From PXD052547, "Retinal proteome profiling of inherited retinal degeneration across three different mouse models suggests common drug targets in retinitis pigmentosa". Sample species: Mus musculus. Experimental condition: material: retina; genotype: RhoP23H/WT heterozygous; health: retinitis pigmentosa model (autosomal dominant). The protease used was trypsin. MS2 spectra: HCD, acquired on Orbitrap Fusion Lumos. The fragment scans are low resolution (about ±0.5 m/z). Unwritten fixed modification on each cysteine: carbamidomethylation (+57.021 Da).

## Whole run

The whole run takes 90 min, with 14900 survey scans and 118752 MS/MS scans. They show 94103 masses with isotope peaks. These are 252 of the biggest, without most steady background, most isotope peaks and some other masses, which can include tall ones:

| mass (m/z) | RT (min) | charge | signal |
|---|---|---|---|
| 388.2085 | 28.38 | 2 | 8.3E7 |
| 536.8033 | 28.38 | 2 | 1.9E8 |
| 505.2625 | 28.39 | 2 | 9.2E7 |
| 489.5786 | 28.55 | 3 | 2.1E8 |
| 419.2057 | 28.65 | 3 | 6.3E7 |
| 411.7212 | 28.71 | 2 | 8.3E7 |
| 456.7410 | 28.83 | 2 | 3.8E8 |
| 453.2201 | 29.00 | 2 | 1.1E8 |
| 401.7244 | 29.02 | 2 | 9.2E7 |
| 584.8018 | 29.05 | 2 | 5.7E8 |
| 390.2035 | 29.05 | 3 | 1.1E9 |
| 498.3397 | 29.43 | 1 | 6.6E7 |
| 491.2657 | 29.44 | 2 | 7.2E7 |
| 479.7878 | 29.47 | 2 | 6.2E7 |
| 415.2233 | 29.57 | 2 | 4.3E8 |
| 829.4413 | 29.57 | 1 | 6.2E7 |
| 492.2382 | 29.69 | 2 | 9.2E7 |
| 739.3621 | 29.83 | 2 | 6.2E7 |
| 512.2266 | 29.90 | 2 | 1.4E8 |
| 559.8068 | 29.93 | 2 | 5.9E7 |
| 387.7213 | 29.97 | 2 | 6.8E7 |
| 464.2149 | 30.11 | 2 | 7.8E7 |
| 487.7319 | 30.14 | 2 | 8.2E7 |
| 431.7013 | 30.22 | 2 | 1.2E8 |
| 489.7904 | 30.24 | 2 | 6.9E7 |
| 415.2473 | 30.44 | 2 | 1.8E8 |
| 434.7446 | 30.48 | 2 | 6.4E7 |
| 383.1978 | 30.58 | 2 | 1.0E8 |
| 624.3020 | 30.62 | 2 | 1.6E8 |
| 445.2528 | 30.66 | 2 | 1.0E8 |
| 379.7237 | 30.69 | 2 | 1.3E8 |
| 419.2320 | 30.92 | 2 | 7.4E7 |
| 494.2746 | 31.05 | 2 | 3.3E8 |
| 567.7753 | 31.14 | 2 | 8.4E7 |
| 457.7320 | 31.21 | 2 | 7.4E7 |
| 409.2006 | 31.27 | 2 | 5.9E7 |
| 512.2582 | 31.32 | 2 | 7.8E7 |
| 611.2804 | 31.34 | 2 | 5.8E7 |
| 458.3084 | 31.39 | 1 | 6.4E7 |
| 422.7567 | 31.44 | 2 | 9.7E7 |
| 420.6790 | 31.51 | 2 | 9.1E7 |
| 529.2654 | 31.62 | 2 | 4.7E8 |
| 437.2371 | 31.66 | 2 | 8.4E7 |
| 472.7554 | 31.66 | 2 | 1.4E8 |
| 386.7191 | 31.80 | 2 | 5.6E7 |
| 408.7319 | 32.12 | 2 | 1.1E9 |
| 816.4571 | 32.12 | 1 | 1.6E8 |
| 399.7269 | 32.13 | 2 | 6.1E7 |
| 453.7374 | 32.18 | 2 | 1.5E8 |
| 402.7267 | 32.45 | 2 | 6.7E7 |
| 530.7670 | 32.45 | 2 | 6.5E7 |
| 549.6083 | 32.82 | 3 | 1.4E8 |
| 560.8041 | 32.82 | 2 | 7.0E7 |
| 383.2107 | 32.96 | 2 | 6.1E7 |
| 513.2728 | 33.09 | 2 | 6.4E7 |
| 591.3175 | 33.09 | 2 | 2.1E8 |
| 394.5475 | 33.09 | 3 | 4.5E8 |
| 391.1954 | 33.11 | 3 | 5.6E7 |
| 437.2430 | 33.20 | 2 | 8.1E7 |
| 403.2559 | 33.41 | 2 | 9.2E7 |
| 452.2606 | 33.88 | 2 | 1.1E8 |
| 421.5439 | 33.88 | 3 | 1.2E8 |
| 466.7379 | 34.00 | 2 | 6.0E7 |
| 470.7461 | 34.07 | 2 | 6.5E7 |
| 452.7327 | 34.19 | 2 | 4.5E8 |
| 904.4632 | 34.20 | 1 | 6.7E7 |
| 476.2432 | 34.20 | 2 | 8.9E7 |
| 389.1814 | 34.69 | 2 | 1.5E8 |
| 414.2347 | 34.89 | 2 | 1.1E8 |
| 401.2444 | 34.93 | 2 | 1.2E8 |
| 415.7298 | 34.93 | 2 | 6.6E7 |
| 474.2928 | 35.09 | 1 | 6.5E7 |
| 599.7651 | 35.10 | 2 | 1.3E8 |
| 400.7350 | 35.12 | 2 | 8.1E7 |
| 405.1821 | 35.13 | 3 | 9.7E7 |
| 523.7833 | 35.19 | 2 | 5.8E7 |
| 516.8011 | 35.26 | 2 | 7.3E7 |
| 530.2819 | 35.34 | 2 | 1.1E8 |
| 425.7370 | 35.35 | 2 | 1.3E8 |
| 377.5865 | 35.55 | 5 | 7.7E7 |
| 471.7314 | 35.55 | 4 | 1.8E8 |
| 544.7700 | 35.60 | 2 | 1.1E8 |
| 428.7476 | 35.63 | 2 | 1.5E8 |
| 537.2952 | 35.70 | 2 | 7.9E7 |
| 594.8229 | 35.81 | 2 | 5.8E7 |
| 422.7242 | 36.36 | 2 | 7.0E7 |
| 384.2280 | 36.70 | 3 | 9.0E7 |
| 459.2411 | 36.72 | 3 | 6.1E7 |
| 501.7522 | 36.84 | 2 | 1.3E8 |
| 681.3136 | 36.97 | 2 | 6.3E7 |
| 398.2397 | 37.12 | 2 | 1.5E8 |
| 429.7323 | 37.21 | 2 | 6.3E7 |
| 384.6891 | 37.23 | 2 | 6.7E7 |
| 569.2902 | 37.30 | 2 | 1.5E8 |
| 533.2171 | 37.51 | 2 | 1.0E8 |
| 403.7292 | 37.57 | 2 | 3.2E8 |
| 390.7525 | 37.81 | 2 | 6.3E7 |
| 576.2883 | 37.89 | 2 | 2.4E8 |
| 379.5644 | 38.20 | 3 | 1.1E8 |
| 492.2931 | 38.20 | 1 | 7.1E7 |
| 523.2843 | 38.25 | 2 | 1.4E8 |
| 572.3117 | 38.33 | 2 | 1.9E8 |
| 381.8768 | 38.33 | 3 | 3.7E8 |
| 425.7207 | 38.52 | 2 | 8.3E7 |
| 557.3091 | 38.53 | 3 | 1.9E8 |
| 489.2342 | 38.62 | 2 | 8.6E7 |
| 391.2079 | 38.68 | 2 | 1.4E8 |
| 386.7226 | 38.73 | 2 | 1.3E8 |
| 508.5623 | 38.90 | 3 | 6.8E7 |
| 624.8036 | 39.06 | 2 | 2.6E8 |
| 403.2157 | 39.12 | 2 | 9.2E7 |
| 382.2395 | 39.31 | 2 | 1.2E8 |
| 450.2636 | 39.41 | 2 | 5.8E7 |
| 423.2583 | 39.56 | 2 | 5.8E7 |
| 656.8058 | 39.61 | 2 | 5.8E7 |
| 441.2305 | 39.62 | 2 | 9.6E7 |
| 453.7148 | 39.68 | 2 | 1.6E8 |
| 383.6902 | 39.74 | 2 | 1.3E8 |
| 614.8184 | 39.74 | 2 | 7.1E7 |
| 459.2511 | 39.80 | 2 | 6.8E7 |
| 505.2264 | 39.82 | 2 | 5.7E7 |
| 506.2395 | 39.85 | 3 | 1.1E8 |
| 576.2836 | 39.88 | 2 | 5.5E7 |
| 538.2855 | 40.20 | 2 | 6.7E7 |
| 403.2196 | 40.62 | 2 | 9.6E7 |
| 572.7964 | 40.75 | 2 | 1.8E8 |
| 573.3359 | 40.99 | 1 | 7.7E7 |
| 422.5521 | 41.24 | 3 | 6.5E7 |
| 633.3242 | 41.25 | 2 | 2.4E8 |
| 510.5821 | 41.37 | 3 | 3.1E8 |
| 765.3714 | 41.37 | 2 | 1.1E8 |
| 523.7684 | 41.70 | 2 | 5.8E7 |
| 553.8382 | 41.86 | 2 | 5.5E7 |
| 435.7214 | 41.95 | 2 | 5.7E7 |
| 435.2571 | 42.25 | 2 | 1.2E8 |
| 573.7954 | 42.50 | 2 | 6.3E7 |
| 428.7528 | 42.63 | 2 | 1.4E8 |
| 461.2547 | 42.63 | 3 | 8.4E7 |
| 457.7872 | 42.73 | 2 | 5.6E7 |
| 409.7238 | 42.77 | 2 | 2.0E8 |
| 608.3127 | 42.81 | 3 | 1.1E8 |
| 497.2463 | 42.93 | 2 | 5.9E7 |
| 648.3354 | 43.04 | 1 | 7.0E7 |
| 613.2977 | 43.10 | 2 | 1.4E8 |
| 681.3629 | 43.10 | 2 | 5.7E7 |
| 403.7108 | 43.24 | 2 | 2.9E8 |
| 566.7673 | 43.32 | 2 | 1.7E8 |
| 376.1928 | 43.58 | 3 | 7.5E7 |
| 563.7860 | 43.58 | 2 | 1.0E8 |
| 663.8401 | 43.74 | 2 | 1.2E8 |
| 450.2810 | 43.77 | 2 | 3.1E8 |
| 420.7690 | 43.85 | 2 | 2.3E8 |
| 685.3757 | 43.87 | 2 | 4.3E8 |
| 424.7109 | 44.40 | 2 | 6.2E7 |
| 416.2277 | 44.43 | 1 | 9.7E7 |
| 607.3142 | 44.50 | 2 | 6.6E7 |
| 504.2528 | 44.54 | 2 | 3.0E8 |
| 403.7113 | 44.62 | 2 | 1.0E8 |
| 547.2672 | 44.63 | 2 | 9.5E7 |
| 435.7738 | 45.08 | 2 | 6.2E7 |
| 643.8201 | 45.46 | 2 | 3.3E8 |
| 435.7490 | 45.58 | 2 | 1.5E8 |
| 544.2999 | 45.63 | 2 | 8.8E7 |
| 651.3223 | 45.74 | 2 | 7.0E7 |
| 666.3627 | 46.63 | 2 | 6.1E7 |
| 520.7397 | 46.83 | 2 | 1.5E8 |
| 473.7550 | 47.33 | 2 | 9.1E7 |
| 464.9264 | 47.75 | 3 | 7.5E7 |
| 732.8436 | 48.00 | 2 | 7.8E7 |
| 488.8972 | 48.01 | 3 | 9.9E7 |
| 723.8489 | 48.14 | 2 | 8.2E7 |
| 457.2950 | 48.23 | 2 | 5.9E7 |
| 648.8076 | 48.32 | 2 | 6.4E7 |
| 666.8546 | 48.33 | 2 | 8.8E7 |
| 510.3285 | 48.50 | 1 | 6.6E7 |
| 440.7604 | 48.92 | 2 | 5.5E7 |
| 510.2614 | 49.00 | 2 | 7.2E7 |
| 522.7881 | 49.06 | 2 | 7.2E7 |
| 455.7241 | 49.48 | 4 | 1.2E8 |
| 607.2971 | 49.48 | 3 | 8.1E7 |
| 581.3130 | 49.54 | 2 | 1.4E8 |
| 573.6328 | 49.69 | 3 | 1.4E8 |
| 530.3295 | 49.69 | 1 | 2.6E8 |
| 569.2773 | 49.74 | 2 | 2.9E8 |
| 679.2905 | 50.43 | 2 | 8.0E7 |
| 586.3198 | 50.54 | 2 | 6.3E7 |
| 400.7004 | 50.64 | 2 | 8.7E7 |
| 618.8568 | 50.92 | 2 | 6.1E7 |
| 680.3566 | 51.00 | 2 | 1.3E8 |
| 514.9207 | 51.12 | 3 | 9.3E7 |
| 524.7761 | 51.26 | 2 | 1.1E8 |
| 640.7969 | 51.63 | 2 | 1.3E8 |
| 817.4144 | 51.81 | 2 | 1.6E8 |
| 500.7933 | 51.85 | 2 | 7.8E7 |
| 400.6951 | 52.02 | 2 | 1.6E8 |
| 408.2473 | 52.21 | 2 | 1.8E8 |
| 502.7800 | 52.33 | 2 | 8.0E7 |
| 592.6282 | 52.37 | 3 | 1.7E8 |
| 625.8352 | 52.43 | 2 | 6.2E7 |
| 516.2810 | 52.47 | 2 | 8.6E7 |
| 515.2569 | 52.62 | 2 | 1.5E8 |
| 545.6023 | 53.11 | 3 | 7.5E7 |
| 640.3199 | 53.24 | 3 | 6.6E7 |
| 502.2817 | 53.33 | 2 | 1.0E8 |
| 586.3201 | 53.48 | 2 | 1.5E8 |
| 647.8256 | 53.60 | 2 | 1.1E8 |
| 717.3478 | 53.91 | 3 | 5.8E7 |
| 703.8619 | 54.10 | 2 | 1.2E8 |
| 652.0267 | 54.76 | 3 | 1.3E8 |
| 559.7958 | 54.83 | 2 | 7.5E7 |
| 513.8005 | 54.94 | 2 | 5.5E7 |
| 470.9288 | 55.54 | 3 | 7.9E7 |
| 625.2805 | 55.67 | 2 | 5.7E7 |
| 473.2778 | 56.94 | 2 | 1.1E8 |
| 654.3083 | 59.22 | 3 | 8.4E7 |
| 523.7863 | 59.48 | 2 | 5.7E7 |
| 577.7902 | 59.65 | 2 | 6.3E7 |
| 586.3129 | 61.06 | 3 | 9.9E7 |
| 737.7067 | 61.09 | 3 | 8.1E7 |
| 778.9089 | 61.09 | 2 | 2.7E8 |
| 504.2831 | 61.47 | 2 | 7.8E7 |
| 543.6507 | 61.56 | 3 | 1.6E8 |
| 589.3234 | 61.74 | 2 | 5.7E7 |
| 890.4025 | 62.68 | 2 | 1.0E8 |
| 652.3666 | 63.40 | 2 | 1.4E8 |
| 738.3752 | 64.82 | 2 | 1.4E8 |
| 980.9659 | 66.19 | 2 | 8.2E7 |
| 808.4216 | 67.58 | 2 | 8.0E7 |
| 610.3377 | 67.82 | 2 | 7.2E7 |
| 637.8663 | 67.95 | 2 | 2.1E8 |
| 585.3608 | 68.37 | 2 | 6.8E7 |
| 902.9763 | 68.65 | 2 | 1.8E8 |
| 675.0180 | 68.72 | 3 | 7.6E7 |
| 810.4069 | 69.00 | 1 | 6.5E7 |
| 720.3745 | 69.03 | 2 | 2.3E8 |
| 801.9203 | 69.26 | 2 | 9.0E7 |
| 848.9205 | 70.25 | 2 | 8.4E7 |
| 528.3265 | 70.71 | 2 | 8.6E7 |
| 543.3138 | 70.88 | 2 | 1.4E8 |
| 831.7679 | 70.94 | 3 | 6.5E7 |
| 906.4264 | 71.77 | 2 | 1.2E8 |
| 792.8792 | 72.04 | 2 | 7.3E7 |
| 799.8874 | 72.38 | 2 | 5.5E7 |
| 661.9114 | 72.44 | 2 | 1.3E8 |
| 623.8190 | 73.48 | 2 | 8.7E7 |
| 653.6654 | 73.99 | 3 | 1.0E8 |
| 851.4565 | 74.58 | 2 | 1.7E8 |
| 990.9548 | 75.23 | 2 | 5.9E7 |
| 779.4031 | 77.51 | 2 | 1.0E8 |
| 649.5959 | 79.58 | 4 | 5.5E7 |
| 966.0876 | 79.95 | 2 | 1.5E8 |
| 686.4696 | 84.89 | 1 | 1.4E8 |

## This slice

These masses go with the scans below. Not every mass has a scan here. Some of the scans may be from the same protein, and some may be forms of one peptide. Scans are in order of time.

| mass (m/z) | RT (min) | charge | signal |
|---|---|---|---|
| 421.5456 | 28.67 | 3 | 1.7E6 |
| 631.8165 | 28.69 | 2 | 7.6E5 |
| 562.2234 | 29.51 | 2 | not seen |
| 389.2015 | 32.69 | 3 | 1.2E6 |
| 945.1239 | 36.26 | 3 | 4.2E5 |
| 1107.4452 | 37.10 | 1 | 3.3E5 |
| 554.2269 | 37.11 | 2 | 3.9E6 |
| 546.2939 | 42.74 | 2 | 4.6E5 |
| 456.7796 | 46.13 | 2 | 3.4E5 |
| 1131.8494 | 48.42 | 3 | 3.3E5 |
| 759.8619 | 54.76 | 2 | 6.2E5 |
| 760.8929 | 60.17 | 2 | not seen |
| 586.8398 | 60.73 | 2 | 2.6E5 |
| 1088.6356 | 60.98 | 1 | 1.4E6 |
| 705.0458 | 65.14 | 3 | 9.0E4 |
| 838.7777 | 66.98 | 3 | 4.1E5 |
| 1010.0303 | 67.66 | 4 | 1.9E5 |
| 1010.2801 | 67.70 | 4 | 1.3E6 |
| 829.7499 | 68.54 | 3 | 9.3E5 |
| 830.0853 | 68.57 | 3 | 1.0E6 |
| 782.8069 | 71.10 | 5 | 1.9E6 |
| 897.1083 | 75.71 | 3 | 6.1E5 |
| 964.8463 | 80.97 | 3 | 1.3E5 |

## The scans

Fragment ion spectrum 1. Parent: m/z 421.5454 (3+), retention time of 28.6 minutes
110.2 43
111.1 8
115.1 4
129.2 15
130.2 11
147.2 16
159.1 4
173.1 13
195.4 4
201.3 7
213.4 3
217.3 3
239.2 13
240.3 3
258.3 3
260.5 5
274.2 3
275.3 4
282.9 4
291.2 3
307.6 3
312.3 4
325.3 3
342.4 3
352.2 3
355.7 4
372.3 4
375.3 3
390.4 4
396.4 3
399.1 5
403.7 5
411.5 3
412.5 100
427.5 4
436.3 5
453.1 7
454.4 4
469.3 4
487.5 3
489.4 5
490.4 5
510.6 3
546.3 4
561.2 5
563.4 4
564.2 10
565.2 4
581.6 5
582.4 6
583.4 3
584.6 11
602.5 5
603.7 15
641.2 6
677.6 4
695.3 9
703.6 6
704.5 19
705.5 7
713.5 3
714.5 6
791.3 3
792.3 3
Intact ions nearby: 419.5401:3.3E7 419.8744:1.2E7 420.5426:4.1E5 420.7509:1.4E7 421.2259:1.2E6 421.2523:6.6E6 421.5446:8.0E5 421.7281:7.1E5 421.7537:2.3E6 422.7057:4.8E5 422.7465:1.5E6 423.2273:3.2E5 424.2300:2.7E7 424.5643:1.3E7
Explained peaks: y1 +K at 147.2 | y2 +K at 275.3 | y8 at 791.3 | a2 at 115.1 | y1-H2O or y2-H2O(2+) at 129.2
First choice: AATDLGGSAEDKK (confident)
From: Cone cGMP-specific 3',5'-cyclic phosphodiesterase subunit alpha' (Pde6c, Q91ZQ1)

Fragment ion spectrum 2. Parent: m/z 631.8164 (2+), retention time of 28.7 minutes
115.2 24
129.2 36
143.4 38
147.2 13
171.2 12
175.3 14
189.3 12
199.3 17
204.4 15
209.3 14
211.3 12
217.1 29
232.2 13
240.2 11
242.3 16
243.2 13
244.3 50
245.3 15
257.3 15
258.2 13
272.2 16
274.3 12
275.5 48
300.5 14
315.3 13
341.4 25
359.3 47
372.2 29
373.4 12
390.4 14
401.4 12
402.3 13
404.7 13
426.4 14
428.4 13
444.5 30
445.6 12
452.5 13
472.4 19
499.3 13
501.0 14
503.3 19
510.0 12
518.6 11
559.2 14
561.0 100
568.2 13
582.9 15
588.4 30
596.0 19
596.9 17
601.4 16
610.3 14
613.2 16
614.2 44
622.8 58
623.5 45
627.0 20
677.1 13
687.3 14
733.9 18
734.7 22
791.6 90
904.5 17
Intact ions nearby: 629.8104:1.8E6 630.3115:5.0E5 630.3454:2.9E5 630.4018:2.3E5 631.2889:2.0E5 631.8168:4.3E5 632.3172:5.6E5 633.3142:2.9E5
Same neutral mass as scan 1, at another charge and at about the same time. Recurring here: scan 1's y1, y2 and y8.
Explained peaks: y1 +K at 147.2 | y2 +K at 275.5 | y3 +D at 390.4 | y7 at 734.7 | y8 +G at 791.6 | y9 +L at 904.5 | y11(2+) +TD at 561.0 | b2 +AA at 143.4 | b3 +T at 244.3 | b4 +D at 359.3 | b5 +L at 472.4 | y1-H2O at 129.2 | b4-H2O at 341.4 | a2 at 115.2 | a5 at 444.5 | precursor-H2O(2+) at 622.8
First choice: AATDLGGSAEDKK (confident)
From: Cone cGMP-specific 3',5'-cyclic phosphodiesterase subunit alpha' (Pde6c, Q91ZQ1)

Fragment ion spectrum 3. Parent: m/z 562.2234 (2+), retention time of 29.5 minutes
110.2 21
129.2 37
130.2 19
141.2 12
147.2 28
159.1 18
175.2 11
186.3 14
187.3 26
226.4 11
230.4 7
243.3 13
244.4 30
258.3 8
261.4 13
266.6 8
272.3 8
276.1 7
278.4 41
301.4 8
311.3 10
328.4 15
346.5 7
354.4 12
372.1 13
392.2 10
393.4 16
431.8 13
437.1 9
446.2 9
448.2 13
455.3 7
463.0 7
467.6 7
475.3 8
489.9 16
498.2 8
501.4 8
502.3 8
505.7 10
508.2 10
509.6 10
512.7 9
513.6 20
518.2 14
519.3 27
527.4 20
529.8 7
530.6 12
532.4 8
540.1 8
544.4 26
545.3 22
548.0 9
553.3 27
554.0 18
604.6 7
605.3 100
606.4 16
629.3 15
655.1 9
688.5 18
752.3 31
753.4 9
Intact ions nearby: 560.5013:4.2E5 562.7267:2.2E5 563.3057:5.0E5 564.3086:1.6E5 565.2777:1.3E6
Explained peaks: y1 +K at 147.2 | y2 +M at 278.4 | y3 +D at 393.4 | y4 +D at 508.2 | y5 +P at 605.3 | y6 +M[Oxidation] at 752.3 | b2 +AD at 187.3 | b3 +G at 244.4 | b4 +Q at 372.1 | b5 +M[Oxidation] at 519.3 | y1-H2O at 129.2 | b3-H2O at 226.4 | b4-H2O at 354.4 | b5-H2O at 501.4 | b5-NH3 at 502.3 | a2 at 159.1 | precursor-H2O(2+) at 553.3 | y5+i at 606.4 | y6+i at 753.4
First choice: ADGQM[Oxidation]PDDMK (confident)
From: Rhodopsin kinase GRK1 (Grk1, Q9WVL4)

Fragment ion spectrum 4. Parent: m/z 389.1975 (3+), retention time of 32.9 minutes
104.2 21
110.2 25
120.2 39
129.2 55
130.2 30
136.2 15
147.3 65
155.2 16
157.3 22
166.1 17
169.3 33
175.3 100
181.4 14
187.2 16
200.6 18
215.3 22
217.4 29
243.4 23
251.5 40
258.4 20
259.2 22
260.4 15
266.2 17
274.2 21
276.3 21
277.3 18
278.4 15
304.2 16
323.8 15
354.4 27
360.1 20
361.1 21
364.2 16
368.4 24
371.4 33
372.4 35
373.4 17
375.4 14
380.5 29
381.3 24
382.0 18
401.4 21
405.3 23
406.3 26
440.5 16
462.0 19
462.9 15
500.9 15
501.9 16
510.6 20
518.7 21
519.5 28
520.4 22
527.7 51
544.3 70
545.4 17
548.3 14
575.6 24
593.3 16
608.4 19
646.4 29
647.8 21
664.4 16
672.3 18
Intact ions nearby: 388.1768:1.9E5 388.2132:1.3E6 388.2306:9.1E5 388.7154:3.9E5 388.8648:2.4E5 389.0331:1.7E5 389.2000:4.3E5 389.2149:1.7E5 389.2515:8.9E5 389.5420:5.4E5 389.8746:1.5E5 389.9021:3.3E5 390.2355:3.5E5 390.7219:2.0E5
Explained peaks: y1 +R at 175.3 | y2 +V at 274.2 | y3 +S at 361.1 | y5 +M[Oxidation]R at 664.4 | y9(2+) at 519.5 | b5(2+) at 251.5
First choice: QNTGTM[Oxidation]RSVR (likely)
From: Probable E3 ubiquitin-protein ligase DTX2 (Dtx2, Q8R3P2), if the peptide is right

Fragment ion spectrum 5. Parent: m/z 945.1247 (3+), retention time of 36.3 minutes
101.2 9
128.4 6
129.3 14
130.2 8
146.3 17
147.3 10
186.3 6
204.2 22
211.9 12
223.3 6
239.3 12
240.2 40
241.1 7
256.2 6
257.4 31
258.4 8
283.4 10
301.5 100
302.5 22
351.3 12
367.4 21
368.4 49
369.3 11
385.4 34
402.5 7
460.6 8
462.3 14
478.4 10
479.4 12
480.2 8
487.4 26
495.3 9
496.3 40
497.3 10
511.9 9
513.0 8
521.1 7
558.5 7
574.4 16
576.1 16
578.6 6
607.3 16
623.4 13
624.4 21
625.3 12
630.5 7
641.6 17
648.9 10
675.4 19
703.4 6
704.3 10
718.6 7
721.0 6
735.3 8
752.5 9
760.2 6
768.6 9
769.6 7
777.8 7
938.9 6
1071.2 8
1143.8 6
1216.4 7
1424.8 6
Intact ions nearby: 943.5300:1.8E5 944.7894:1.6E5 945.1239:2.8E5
Explained peaks: y2 +GK at 204.2 | y3 +P at 301.5 | y4 +W at 487.4 | y5 +S at 574.4 | y6 +T at 675.4 | b2 +QQ at 257.4 | b3 +Q at 385.4 | y2-H2O at 186.3 | y3-H2O at 283.4 | b2-H2O at 239.3 | b2-NH3 at 240.2 | b3-H2O at 367.4 | b3-NH3 at 368.4 | b4-H2O at 495.3 | b4-NH3 at 496.3 | b5-H2O at 623.4 | b5-NH3 at 624.4 | b6-NH3 at 752.5 | a1 at 101.2 | y1-H2O or b2(2+) at 129.3 | b5 or b10(2+) at 641.6 | b3-NH3+i at 369.3 | b4-NH3+i at 497.3
First choice: QQQQQQQQQQQQQQQHVTSWPGK isolated at M+1 (likely); or QQQQQQQQQQQQQQQ[Deamidated]HVTSWPGK (unlikely); or QQQQQQQQQQQQQQ[Deamidated]QHVTSWPGK (unlikely); or QQQQQQQQQQQQQ[Deamidated]QQHVTSWPGK (unlikely)
From: Vascular endothelial zinc finger 1 (Vezf1, Q9Z162)

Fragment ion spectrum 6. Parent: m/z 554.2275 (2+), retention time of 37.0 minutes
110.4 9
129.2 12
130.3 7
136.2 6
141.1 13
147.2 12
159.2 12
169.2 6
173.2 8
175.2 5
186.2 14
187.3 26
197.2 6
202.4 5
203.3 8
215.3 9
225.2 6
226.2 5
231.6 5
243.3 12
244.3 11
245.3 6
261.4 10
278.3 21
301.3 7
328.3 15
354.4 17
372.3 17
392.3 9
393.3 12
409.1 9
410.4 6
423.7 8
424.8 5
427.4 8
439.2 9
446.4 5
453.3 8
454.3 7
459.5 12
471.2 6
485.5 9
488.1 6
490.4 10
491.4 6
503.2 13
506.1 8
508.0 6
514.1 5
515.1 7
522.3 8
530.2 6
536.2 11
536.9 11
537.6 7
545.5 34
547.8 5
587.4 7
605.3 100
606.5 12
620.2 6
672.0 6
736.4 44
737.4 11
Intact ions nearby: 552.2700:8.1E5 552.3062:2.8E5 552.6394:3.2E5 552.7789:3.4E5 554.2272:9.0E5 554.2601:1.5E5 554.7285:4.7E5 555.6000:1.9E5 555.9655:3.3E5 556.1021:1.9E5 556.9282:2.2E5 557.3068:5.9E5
Relative to scan 3, the neutral mass is about 15.99 Da lighter. Shared peaks include scan 3's b2, b4, y1, y2, y3 and y5. Shifted by that mass: scan 3's b5 to 503.2, y6 to 736.4.
Explained peaks: y1 +K at 147.2 | y2 +M at 278.3 | y3 +D at 393.3 | y5 +PD at 605.3 | y6 +M at 736.4 | b2 +AD at 187.3 | b4 +GQ at 372.3 | b5 +M at 503.2 | y1-H2O at 129.2 | y4-H2O at 490.4 | y5-H2O at 587.4 | b2-H2O at 169.2 | b4-H2O at 354.4 | a2 at 159.2 | precursor-H2O(2+) at 545.5 | y5+i at 606.5 | y6+i at 737.4
First choice: ADGQMPDDMK (confident)
From: Rhodopsin kinase GRK1 (Grk1, Q9WVL4)

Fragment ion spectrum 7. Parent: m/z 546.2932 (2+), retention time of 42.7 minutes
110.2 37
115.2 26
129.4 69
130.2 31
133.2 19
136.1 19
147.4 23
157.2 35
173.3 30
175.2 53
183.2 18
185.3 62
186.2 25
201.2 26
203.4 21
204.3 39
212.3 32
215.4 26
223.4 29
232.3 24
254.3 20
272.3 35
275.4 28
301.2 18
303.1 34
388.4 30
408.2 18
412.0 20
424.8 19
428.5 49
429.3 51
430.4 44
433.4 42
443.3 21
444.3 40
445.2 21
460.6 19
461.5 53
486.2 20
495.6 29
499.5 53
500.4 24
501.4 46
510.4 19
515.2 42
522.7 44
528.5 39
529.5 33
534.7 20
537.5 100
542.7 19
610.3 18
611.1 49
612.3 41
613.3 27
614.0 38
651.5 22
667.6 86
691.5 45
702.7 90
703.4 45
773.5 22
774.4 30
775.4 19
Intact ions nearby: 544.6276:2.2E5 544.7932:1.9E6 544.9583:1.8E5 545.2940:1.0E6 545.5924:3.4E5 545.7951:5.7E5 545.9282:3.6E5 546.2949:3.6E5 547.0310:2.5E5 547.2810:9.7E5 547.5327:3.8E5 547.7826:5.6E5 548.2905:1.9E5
Explained peaks: no assignments
First choice: unassigned

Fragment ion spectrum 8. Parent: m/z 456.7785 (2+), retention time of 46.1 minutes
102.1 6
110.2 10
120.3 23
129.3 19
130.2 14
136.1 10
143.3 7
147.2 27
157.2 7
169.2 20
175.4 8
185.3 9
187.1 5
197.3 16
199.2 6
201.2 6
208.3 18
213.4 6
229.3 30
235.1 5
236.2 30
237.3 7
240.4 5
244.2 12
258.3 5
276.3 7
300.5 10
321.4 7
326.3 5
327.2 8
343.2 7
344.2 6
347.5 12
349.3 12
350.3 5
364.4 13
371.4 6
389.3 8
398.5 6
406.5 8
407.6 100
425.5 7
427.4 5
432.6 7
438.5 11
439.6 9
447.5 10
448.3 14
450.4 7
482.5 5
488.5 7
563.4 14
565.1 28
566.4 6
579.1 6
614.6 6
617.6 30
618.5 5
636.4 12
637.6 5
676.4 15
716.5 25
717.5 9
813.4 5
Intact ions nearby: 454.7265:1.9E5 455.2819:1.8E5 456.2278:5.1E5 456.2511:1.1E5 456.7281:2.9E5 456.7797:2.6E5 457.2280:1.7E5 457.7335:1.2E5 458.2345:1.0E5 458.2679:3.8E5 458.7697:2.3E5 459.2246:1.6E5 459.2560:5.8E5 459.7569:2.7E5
Explained peaks: y1 +R at 175.4 | y2 +T at 276.3 | y3 +L at 389.3 | y4 +V at 488.5 | y5 +E at 617.6 | y6 +V at 716.5 | y7(2+) +P at 407.6 | b2 +VP at 197.3 | b4 +VE at 425.5 | y1-H2O at 157.2 | y2-H2O at 258.3 | y3-H2O at 371.4 | a2 at 169.2 | y5+i at 618.5 | y6+i at 717.5
First choice: VPVEVLTR (confident)
From: Cone cGMP-specific 3',5'-cyclic phosphodiesterase subunit alpha' (Pde6c, Q91ZQ1)

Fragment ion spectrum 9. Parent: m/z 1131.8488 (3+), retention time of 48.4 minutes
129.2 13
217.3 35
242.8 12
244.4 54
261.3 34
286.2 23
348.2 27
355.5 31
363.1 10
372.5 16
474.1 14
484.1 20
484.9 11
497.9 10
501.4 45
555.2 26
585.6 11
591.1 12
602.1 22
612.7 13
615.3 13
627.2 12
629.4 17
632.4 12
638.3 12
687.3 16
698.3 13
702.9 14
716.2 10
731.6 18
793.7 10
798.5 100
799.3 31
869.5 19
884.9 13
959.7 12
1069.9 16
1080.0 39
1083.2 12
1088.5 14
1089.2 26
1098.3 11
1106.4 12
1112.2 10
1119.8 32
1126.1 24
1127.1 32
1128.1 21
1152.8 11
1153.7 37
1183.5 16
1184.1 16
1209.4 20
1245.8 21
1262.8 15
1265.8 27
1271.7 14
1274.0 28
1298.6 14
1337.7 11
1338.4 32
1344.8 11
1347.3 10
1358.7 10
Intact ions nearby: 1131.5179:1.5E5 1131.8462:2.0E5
Explained peaks: y2 +PK at 244.4 | y4 +QE at 501.4 | y7 +PTV at 798.5 | y8 +A at 869.5 | y21(2+) at 1088.5 | y22(2+) +E at 1152.8 | y23(2+) +I at 1209.4 | b2 +SE at 217.3 | b3 +M at 348.2 | b23(2+) at 1262.8 | y1-H2O at 129.2 | b21-H2O(2+) at 1153.7 | y25(2+) or b25-H2O(2+) at 1337.7 | y7+i at 799.3
First choice: SEMENQEQIEESKEQESSSGGSLAPTVQEPK isolated at M+1 (possible); or SEMENQEQIEESKEQ[Deamidated]ESSSGGSLAPTVQEPK (unlikely)
The 1 Da shift has two readings: isotope or deamidation.
From: Protein disulfide-isomerase TMX3 (Tmx3, Q8BXZ1), if the peptide is right

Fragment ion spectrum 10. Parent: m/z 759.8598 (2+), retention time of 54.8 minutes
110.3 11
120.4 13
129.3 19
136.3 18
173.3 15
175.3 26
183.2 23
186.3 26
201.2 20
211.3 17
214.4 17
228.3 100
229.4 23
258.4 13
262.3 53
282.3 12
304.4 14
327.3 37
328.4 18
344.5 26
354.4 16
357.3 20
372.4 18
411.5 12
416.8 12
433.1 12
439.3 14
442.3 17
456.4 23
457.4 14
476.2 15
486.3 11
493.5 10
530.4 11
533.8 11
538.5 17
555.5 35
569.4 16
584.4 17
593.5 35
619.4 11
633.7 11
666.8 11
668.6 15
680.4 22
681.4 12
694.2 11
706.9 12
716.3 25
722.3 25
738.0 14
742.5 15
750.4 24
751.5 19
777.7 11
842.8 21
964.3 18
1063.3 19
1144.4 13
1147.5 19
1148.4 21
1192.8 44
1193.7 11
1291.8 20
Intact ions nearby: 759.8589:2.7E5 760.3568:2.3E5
Explained peaks: y1 +R at 175.3 | y2 +E at 304.4 | y4 +CE at 593.5 | y5 +E at 722.3 | y9 at 1192.8 | y10 +V at 1291.8 | b2 +LN at 228.3 | b3 +V at 327.3 | b4 +E at 456.4 | b5 +V at 555.5 | b6 +I at 668.6 | b2-NH3 at 211.3 | b4-NH3 at 439.3 | b5-NH3 at 538.5 | y9+i at 1193.7
First choice: LNVEVIEECEER (confident)
From: Cone cGMP-specific 3',5'-cyclic phosphodiesterase subunit alpha' (Pde6c, Q91ZQ1)

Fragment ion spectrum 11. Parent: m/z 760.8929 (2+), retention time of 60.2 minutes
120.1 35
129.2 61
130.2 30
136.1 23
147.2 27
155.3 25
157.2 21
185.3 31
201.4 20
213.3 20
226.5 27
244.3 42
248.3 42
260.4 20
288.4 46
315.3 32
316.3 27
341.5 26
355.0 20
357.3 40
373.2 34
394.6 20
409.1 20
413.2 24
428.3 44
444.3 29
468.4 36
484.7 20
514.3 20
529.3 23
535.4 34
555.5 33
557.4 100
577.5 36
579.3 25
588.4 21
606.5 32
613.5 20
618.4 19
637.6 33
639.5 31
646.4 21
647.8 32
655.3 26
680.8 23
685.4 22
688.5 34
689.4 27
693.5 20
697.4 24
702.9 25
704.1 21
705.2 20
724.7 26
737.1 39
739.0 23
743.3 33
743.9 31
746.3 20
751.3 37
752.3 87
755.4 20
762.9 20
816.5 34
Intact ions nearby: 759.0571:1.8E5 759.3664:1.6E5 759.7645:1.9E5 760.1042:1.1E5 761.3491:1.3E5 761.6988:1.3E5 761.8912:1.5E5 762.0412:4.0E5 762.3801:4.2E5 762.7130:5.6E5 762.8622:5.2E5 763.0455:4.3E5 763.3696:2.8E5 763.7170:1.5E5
Explained peaks: y1 +K at 147.2 | y2 +T at 248.3 | y5 +MNL at 606.5 | y11(2+) at 639.5 | b2 +KD at 244.3 | b3 +I at 357.3 | b4 +A at 428.3 | b6 +QE at 685.4 | b7 +M at 816.5 | b11(2+) at 637.6 | y5-H2O at 588.4 | precursor-H2O(2+) at 752.3
First choice: KDIAQEMVMNLTK (confident)
From: Cone cGMP-specific 3',5'-cyclic phosphodiesterase subunit alpha' (Pde6c, Q91ZQ1)

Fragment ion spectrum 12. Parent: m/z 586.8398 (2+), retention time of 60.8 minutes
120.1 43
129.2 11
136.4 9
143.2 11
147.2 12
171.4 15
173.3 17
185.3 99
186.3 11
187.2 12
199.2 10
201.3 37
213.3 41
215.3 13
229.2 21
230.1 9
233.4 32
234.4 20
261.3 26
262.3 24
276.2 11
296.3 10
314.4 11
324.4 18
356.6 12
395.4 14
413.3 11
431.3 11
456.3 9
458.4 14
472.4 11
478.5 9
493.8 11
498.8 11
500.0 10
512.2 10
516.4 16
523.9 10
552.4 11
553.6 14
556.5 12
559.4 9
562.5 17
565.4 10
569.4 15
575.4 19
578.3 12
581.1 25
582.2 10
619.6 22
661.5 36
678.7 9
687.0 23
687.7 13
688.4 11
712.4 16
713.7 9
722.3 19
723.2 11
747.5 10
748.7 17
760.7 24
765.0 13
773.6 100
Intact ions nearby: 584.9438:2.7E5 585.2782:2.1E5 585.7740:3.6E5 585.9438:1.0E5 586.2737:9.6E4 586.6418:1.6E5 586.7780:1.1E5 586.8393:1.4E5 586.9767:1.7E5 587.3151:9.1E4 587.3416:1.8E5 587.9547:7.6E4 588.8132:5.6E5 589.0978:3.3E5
Explained peaks: y1 +K at 147.2 | y2 +N at 261.3 | y4 +AV at 431.3 | y5 +M at 562.5 | y6 +V at 661.5 | b2 +EV at 229.2 | b4 +LA at 413.3 | y1-H2O at 129.2 | b3-H2O at 324.4 | b4-H2O at 395.4 | a2 at 201.3 | a3 at 314.4
First choice: EVLAVVMAVNK (confident)
From: Cone cGMP-specific 3',5'-cyclic phosphodiesterase subunit alpha' (Pde6c, Q91ZQ1)

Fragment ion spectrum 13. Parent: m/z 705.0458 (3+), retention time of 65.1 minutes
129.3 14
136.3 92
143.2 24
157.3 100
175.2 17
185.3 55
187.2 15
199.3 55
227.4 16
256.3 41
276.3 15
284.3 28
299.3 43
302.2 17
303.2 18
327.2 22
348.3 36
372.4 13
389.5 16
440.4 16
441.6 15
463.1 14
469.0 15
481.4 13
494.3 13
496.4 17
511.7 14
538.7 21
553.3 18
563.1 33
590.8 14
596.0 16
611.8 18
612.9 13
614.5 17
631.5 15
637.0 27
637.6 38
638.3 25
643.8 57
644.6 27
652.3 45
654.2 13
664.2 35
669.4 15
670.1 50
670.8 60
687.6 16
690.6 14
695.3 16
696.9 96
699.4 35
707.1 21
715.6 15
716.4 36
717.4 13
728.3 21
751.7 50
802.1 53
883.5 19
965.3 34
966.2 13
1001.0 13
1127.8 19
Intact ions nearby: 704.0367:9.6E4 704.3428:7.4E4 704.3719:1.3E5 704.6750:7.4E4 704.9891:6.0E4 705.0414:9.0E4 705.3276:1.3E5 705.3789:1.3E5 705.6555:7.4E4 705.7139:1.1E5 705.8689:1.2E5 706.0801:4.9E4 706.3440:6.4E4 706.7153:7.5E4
Explained peaks: y1 +R at 175.2 | y2 +Q at 303.2 | y3 +H at 440.4 | y4 +L at 553.3 | y9(2+) at 538.7 | y11(2+) +II at 652.3 | y12(2+) +Q at 716.4 | y13(2+) +A at 751.7 | y14(2+) +T at 802.1 | y15(2+) +Y at 883.5 | y16(2+) +Y at 965.3 | y16(3+) at 643.8 | b2 +AI at 185.3 | b3 +Y at 348.3 | b10(2+) at 563.1 | y12-H2O(2+) at 707.1 | a2 at 157.3 | precursor-H2O(3+) at 699.4 | immonium Y at 136.3
First choice: AIYYTAQIISGLEHLHQR (confident)
From: Rhodopsin kinase GRK1 (Grk1, Q9WVL4)

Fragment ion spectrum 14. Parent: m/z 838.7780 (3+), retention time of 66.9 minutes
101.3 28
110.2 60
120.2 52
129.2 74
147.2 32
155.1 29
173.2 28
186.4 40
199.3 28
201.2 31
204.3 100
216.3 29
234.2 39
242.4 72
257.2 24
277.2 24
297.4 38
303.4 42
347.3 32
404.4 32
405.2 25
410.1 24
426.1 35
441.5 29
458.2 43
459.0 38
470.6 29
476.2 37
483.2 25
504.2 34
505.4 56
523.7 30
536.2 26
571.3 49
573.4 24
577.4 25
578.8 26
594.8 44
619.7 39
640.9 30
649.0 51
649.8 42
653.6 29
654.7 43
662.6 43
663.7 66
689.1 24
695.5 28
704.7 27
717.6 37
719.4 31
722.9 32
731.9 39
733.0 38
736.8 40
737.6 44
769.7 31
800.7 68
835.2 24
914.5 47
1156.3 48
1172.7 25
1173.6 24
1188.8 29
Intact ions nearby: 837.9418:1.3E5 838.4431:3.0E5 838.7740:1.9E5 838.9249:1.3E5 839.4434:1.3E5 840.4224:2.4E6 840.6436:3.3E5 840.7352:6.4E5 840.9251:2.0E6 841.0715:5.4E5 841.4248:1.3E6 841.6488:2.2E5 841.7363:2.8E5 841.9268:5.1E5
Explained peaks: y1 +K at 147.2 | y2 +G at 204.3 | y3 +V at 303.4 | y4 +T at 404.4 | y5 +T at 505.4 | y9 at 914.5 | y12(2+) +HFQ at 663.7 | b4 at 458.2 | b5 +L at 571.3 | b13(2+) at 736.8 | b14(2+) +Q at 800.7 | y1-H2O at 129.2 | y11-NH3 at 1172.7 | immonium H at 110.2 | immonium F at 120.2
First choice: DRADLPTLGFTHFQPAQLTTVGK isolated at M+1 (probable)
From: Adenylosuccinate lyase (Adsl, P54822)

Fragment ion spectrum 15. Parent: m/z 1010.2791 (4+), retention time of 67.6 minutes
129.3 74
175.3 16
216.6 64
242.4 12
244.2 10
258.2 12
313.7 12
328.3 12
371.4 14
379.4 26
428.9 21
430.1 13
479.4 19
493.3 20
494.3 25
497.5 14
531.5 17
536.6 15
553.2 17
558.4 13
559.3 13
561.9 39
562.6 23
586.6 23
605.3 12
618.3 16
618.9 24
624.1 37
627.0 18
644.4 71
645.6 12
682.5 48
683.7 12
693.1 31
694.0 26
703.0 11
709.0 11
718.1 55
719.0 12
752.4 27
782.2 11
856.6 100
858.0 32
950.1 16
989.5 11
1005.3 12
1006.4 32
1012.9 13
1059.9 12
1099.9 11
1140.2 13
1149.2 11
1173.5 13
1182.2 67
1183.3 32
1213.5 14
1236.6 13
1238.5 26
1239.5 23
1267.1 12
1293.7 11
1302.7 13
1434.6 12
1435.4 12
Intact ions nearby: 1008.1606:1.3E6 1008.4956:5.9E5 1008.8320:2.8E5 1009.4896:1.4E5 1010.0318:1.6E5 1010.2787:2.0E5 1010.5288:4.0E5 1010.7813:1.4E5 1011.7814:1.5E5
Explained peaks: y1 +R at 175.3 | y5 at 531.5 | y6 +L at 644.4 | y8 +PD at 856.6 | y8(2+) at 428.9 | y10(2+) +SK at 536.6 | y13(2+) +VDV at 693.1 | y18(2+) at 989.5 | y19(3+) +Q at 703.0 | y21(2+) +QE at 1182.2 | y23(2+) +QI at 1302.7 | b2 +KL at 242.4 | b3 +H at 379.4 | b4 +D at 494.3 | b6 +EE at 752.4 | b8(2+) +IQ at 497.5 | b9(2+) +E at 561.9 | b10(2+) +L at 618.3 | b11(2+) +Q at 682.5 | b12(2+) +A at 718.1 | b18(2+) at 1099.9 | b19(2+) +V at 1149.2 | y23-H2O(2+) at 1293.7 | b5-H2O at 605.3 | b19-H2O(2+) at 1140.2 | b24(2+) or b12 at 1434.6 | y6+i at 645.6
First choice: KLHDEEIQELQAQIQEQHVQ[Deamidated]IDVDVSKPDLTAALR (unlikely); or KLHDEEIQELQAQIQEQHVQIDVDVSKPDLTAALR isolated at M+1 (unlikely); or KLHDEEIQELQAQIQ[Deamidated]EQHVQIDVDVSKPDLTAALR (unlikely); or KLHDEEIQELQAQIQEQ[Deamidated]HVQIDVDVSKPDLTAALR (unlikely)
From: Vimentin (Vim, P20152), if the peptide is right

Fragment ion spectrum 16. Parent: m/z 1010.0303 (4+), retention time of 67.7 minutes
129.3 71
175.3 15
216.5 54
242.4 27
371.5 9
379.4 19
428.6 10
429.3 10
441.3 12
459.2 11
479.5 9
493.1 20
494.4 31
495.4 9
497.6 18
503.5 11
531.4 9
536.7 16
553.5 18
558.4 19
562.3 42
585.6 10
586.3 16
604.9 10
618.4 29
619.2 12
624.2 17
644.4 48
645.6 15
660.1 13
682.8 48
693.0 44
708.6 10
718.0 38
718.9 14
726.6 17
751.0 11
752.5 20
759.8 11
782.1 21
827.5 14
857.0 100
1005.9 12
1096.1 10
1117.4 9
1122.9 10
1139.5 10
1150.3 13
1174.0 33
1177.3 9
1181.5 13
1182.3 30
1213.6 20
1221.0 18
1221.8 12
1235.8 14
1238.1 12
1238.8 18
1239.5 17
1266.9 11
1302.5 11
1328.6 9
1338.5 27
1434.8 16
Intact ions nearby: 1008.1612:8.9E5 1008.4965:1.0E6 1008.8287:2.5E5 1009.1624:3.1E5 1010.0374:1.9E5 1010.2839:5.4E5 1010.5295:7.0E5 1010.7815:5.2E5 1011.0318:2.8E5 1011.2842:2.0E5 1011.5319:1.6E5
Explained peaks: y1 +R at 175.3 | y5 at 531.4 | y6 +L at 644.4 | y9(2+) +KPD at 493.1 | y10(2+) +S at 536.7 | y11(2+) +V at 586.3 | y13(2+) +VD at 693.0 | y18(3+) at 660.1 | y23(2+) at 1302.5 | b2 +KL at 242.4 | b3 +H at 379.4 | b4 +D at 494.4 | b6 +EE at 752.5 | b8(2+) +IQ at 497.6 | b9(2+) +E at 562.3 | b10 +L at 1235.8 | b10(2+) at 618.4 | b11(2+) +Q at 682.8 | b12 +A at 1434.8 | b12(2+) at 718.0 | b13(2+) +Q at 782.1 | b20(2+) at 1213.6 | precursor-H2O(4+) at 1005.9 | b4+i at 495.4 | y6+i at 645.6
First choice: KLHDEEIQELQAQIQEQHVQIDVDVSKPDLTAALR (confident)
From: Vimentin (Vim, P20152)

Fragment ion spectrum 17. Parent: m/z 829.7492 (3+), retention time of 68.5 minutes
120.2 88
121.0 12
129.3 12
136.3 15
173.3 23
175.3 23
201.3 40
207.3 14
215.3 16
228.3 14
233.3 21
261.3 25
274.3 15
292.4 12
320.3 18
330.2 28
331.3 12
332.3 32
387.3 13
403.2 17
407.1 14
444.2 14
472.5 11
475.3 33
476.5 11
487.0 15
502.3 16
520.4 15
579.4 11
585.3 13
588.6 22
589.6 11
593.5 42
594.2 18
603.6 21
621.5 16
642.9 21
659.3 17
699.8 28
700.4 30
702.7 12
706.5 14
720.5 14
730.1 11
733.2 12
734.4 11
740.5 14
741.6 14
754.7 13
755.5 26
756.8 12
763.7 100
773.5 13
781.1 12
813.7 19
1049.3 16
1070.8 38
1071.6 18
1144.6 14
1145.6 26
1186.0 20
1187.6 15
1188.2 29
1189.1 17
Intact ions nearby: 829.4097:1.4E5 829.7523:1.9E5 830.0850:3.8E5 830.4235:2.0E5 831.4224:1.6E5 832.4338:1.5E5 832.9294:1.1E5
Explained peaks: y1 +R at 175.3 | y5 at 475.3 | y6 +L at 588.6 | y8 +NA at 773.5 | y12(2+) at 593.5 | y16(2+) at 813.7 | y21(2+) at 1070.8 | b2 +LS at 201.3 | b5 +FGD at 520.4 | b6 +T at 621.5 | b13(2+) at 720.5 | a2 at 173.3 | a3 at 320.3 | b4-H2O or y8(2+) at 387.3 | y13(2+) or b12-H2O(2+) at 642.9 | immonium F at 120.2
First choice: LSFGDTLQVQNVHGAFNALGGADR (confident)
From: Endoplasmic reticulum-Golgi intermediate compartment protein 1 (Ergic1, Q9DC16)

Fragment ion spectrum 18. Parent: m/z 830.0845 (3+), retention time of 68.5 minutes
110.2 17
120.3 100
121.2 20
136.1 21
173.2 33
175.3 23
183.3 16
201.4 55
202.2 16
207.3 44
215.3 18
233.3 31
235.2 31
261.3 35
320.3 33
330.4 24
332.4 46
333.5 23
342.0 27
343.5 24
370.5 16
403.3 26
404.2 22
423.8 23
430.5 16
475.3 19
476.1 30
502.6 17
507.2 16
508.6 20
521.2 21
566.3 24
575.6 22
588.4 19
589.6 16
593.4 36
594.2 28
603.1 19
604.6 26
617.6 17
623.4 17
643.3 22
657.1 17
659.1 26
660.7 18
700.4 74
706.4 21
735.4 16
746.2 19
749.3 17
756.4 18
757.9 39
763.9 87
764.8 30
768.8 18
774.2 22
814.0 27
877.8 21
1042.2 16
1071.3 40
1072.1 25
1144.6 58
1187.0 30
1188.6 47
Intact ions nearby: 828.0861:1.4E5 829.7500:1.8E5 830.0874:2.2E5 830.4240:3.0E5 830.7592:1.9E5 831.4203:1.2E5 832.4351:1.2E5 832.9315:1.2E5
Compared with scan 17, the neutral mass is about 1.01 Da heavier. Shared peaks include that scan's b2, y1, y5, y6, y16(2+) and y21(2+).
Explained peaks: y1 +R at 175.3 | y5 at 475.3 | y6 +L at 588.4 | y14(2+) at 700.4 | y16(2+) +VQ at 814.0 | y21(2+) at 1071.3 | y22(2+) +F at 1144.6 | b2 +LS at 201.4 | b14(2+) at 749.3 | b2-H2O at 183.3 | a2 at 173.2 | a3 at 320.3 | b3-H2O or y7(2+) at 330.4 | b12-H2O(2+) or y13(2+) at 643.3 | immonium H at 110.2 | immonium F at 120.3
First choice: LSFGDTLQVQNVHGAFN[Deamidated]ALGGADR (likely); or LSFGDTLQVQN[Deamidated]VHGAFNALGGADR (unlikely)
The peaks do not settle the modification site.
From: Endoplasmic reticulum-Golgi intermediate compartment protein 1 (Ergic1, Q9DC16)

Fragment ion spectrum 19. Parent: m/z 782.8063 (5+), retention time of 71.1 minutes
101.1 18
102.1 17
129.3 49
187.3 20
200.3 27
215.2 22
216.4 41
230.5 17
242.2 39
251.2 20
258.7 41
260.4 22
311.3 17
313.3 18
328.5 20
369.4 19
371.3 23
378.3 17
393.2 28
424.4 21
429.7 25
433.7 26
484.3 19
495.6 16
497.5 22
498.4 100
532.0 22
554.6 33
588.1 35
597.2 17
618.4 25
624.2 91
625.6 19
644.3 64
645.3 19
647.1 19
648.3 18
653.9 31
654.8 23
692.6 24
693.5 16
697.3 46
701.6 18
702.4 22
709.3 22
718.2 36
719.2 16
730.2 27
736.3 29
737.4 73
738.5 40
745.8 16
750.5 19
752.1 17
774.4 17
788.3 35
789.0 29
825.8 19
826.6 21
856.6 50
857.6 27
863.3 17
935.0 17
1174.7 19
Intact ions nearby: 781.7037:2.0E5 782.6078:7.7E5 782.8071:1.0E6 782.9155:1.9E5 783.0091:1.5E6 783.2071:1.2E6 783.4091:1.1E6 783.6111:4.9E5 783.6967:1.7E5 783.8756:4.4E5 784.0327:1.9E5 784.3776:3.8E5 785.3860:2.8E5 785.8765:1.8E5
Explained peaks: y6 at 644.3 | y8 +PD at 856.6 | y14(2+) at 750.5 | y21(3+) at 788.3 | y25(3+) at 935.0 | b2 +LH at 251.2 | b5 +DEE at 624.2 | b6 +I at 737.4 | b6(2+) at 369.4 | b9(2+) +QEL at 554.6 | b10(2+) +Q at 618.4 | b11(2+) +A at 653.9 | b12(2+) +Q at 718.2 | b13(2+) +I at 774.4 | y6+i at 645.3 | b6+i at 738.5 | y8+i at 857.6
First choice: LHDEEIQELQAQIQEQHVQIDVDVSKPDLTAALR isolated at M+1 (likely)
From: Vimentin (Vim, P20152), if the peptide is right

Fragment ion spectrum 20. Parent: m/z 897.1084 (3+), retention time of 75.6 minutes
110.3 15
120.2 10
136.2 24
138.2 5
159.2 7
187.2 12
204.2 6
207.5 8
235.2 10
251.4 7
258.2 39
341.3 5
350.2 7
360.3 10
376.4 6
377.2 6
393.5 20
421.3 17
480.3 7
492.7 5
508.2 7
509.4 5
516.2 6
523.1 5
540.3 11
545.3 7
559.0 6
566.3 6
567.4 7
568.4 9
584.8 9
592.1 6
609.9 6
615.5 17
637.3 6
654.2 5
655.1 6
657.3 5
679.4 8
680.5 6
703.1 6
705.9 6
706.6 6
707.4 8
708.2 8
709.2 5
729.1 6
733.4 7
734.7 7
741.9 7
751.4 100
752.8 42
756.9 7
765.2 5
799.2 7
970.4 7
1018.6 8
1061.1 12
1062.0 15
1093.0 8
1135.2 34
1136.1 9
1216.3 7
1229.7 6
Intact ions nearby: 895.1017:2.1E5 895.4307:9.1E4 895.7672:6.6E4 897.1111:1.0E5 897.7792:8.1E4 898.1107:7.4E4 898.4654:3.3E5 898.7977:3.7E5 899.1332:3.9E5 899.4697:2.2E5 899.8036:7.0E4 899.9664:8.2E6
Explained peaks: y4 at 480.3 | y5 +S at 567.4 | y7 +PS at 751.4 | y7(2+) at 376.4 | y10 +LLD at 1093.0 | y11 +H at 1229.7 | y11(2+) at 615.5 | y19(2+) at 1061.1 | y21(2+) +YF at 1216.3 | b2 +AD at 187.2 | b3 +A at 258.2 | b4 +Y at 421.3 | b5 +F at 568.4 | b14(2+) at 799.2 | y7-H2O at 733.4 | a2 at 159.2 | a5 at 540.3 | y19(3+) or b19(3+) at 708.2 | immonium H at 110.3 | immonium F at 120.2 | immonium Y at 136.2
First choice: ADAYFSPIHSQLEHLLDPSSFTGR isolated at M+1 (likely); or ADAYFSPIHSQ[Deamidated]LEHLLDPSSFTGR (unlikely)
The 1 Da shift has two readings: isotope or deamidation.
From: Adenylosuccinate lyase (Adsl, P54822)

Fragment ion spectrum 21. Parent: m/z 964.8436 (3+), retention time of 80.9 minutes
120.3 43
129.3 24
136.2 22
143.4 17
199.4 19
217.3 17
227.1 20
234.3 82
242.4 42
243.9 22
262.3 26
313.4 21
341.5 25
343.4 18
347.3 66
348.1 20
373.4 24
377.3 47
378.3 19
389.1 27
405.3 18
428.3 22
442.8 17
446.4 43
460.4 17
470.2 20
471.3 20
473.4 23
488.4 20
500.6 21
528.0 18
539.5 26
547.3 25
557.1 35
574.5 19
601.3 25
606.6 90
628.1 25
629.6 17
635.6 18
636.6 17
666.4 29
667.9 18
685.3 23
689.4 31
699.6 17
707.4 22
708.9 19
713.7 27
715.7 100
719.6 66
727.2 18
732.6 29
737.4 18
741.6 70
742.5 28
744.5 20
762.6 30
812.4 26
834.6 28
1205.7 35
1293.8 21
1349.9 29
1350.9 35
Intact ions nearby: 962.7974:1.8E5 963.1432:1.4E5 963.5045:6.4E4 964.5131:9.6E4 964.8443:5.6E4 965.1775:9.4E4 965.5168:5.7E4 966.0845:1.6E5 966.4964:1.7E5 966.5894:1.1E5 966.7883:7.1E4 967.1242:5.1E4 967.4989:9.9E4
Explained peaks: y2 +SK at 234.3 | y3 +I at 347.3 | y4 +V at 446.4 | y5 +C at 606.6 | y6 +L at 719.6 | y7 +D at 834.6 | y11 at 1205.7 | y13 +GS at 1349.9 | b2 +KL at 242.4 | b3 +V at 341.5 | b4 +S at 428.3 | b7 +EAI at 741.6 | b12(2+) at 601.3 | b14(2+) +ND at 715.7 | y2-NH3 at 217.3 | b5-H2O at 539.5 | a3 at 313.4 | immonium F at 120.3 | b7+i at 742.5
First choice: KLVSEAIAAGIFNDLGSGSNIDLCVISK isolated at M+1 (possible); or KLVSEAIAAGIFN[Deamidated]DLGSGSNIDLCVISK (unlikely); or KLVSEAIAAGIFNDLGSGSN[Deamidated]IDLCVISK (unlikely)
From: Proteasome subunit beta type-7 (Psmb7, P70195), if the peptide is right

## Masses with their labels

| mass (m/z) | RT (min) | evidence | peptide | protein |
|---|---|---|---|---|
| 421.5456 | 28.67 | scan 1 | AATDLGGSAEDKK | Pde6c |
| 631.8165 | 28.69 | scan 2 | AATDLGGSAEDKK | Pde6c |
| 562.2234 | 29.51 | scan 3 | ADGQM[Oxidation]PDDMK | Grk1 |
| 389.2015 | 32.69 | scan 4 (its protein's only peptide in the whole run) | QNTGTM[Oxidation]RSVR (uncertain) | Dtx2, if the peptide is right (rests on one peptide) |
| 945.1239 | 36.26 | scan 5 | QQQQQQQQQQQQQQQHVTSWPGK isolated at M+1 (modification uncertain) | Vezf1 |
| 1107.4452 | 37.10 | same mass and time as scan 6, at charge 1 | ADGQMPDDMK | Grk1 |
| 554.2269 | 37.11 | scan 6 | ADGQMPDDMK | Grk1 |
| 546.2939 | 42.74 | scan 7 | unassigned | - |
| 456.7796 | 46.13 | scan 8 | VPVEVLTR | Pde6c |
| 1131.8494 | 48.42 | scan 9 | SEMENQEQIEESKEQESSSGGSLAPTVQEPK isolated at M+1 (uncertain) | Tmx3, if the peptide is right |
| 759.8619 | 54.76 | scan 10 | LNVEVIEECEER | Pde6c |
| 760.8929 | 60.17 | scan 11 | KDIAQEMVMNLTK | Pde6c |
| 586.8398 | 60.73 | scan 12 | EVLAVVMAVNK | Pde6c |
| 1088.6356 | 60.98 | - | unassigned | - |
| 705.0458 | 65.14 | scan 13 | AIYYTAQIISGLEHLHQR | Grk1 |
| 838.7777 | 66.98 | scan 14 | DRADLPTLGFTHFQPAQLTTVGK isolated at M+1 | Adsl |
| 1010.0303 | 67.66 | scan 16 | KLHDEEIQELQAQIQEQHVQIDVDVSKPDLTAALR | Vim |
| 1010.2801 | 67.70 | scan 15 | KLHDEEIQELQAQIQEQHVQ[Deamidated]IDVDVSKPDLTAALR (only a guess) | Vim, if the peptide is right |
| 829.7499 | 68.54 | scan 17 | LSFGDTLQVQNVHGAFNALGGADR | Ergic1 |
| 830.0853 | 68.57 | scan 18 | LSFGDTLQVQNVHGAFN[Deamidated]ALGGADR (site uncertain) | Ergic1 |
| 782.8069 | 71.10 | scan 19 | LHDEEIQELQAQIQEQHVQIDVDVSKPDLTAALR isolated at M+1 (uncertain) | Vim, if the peptide is right |
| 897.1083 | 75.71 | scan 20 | ADAYFSPIHSQLEHLLDPSSFTGR isolated at M+1 (uncertain) | Adsl |
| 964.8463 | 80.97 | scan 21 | KLVSEAIAAGIFNDLGSGSNIDLCVISK isolated at M+1 (only a guess) | Psmb7, if the peptide is right |

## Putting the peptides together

- Scans 1, 2, 8, 10, 11 and 12: 5 peptides of Cone cGMP-specific 3',5'-cyclic phosphodiesterase subunit alpha' (Pde6c, Q91ZQ1). These scans cover residues 189-199, 449-461, 477-488, 540-547 and 842-854 of its 861 residues.
- Scans 3, 6 and 13: 2 peptides of Rhodopsin kinase GRK1 (Grk1, Q9WVL4). These scans cover residues 294-311 and 536-545 of its 564 residues.
- Scans 14 and 20: 2 peptides of Adenylosuccinate lyase (Adsl, P54822). These scans cover residues 148-170 and 429-452 of its 484 residues.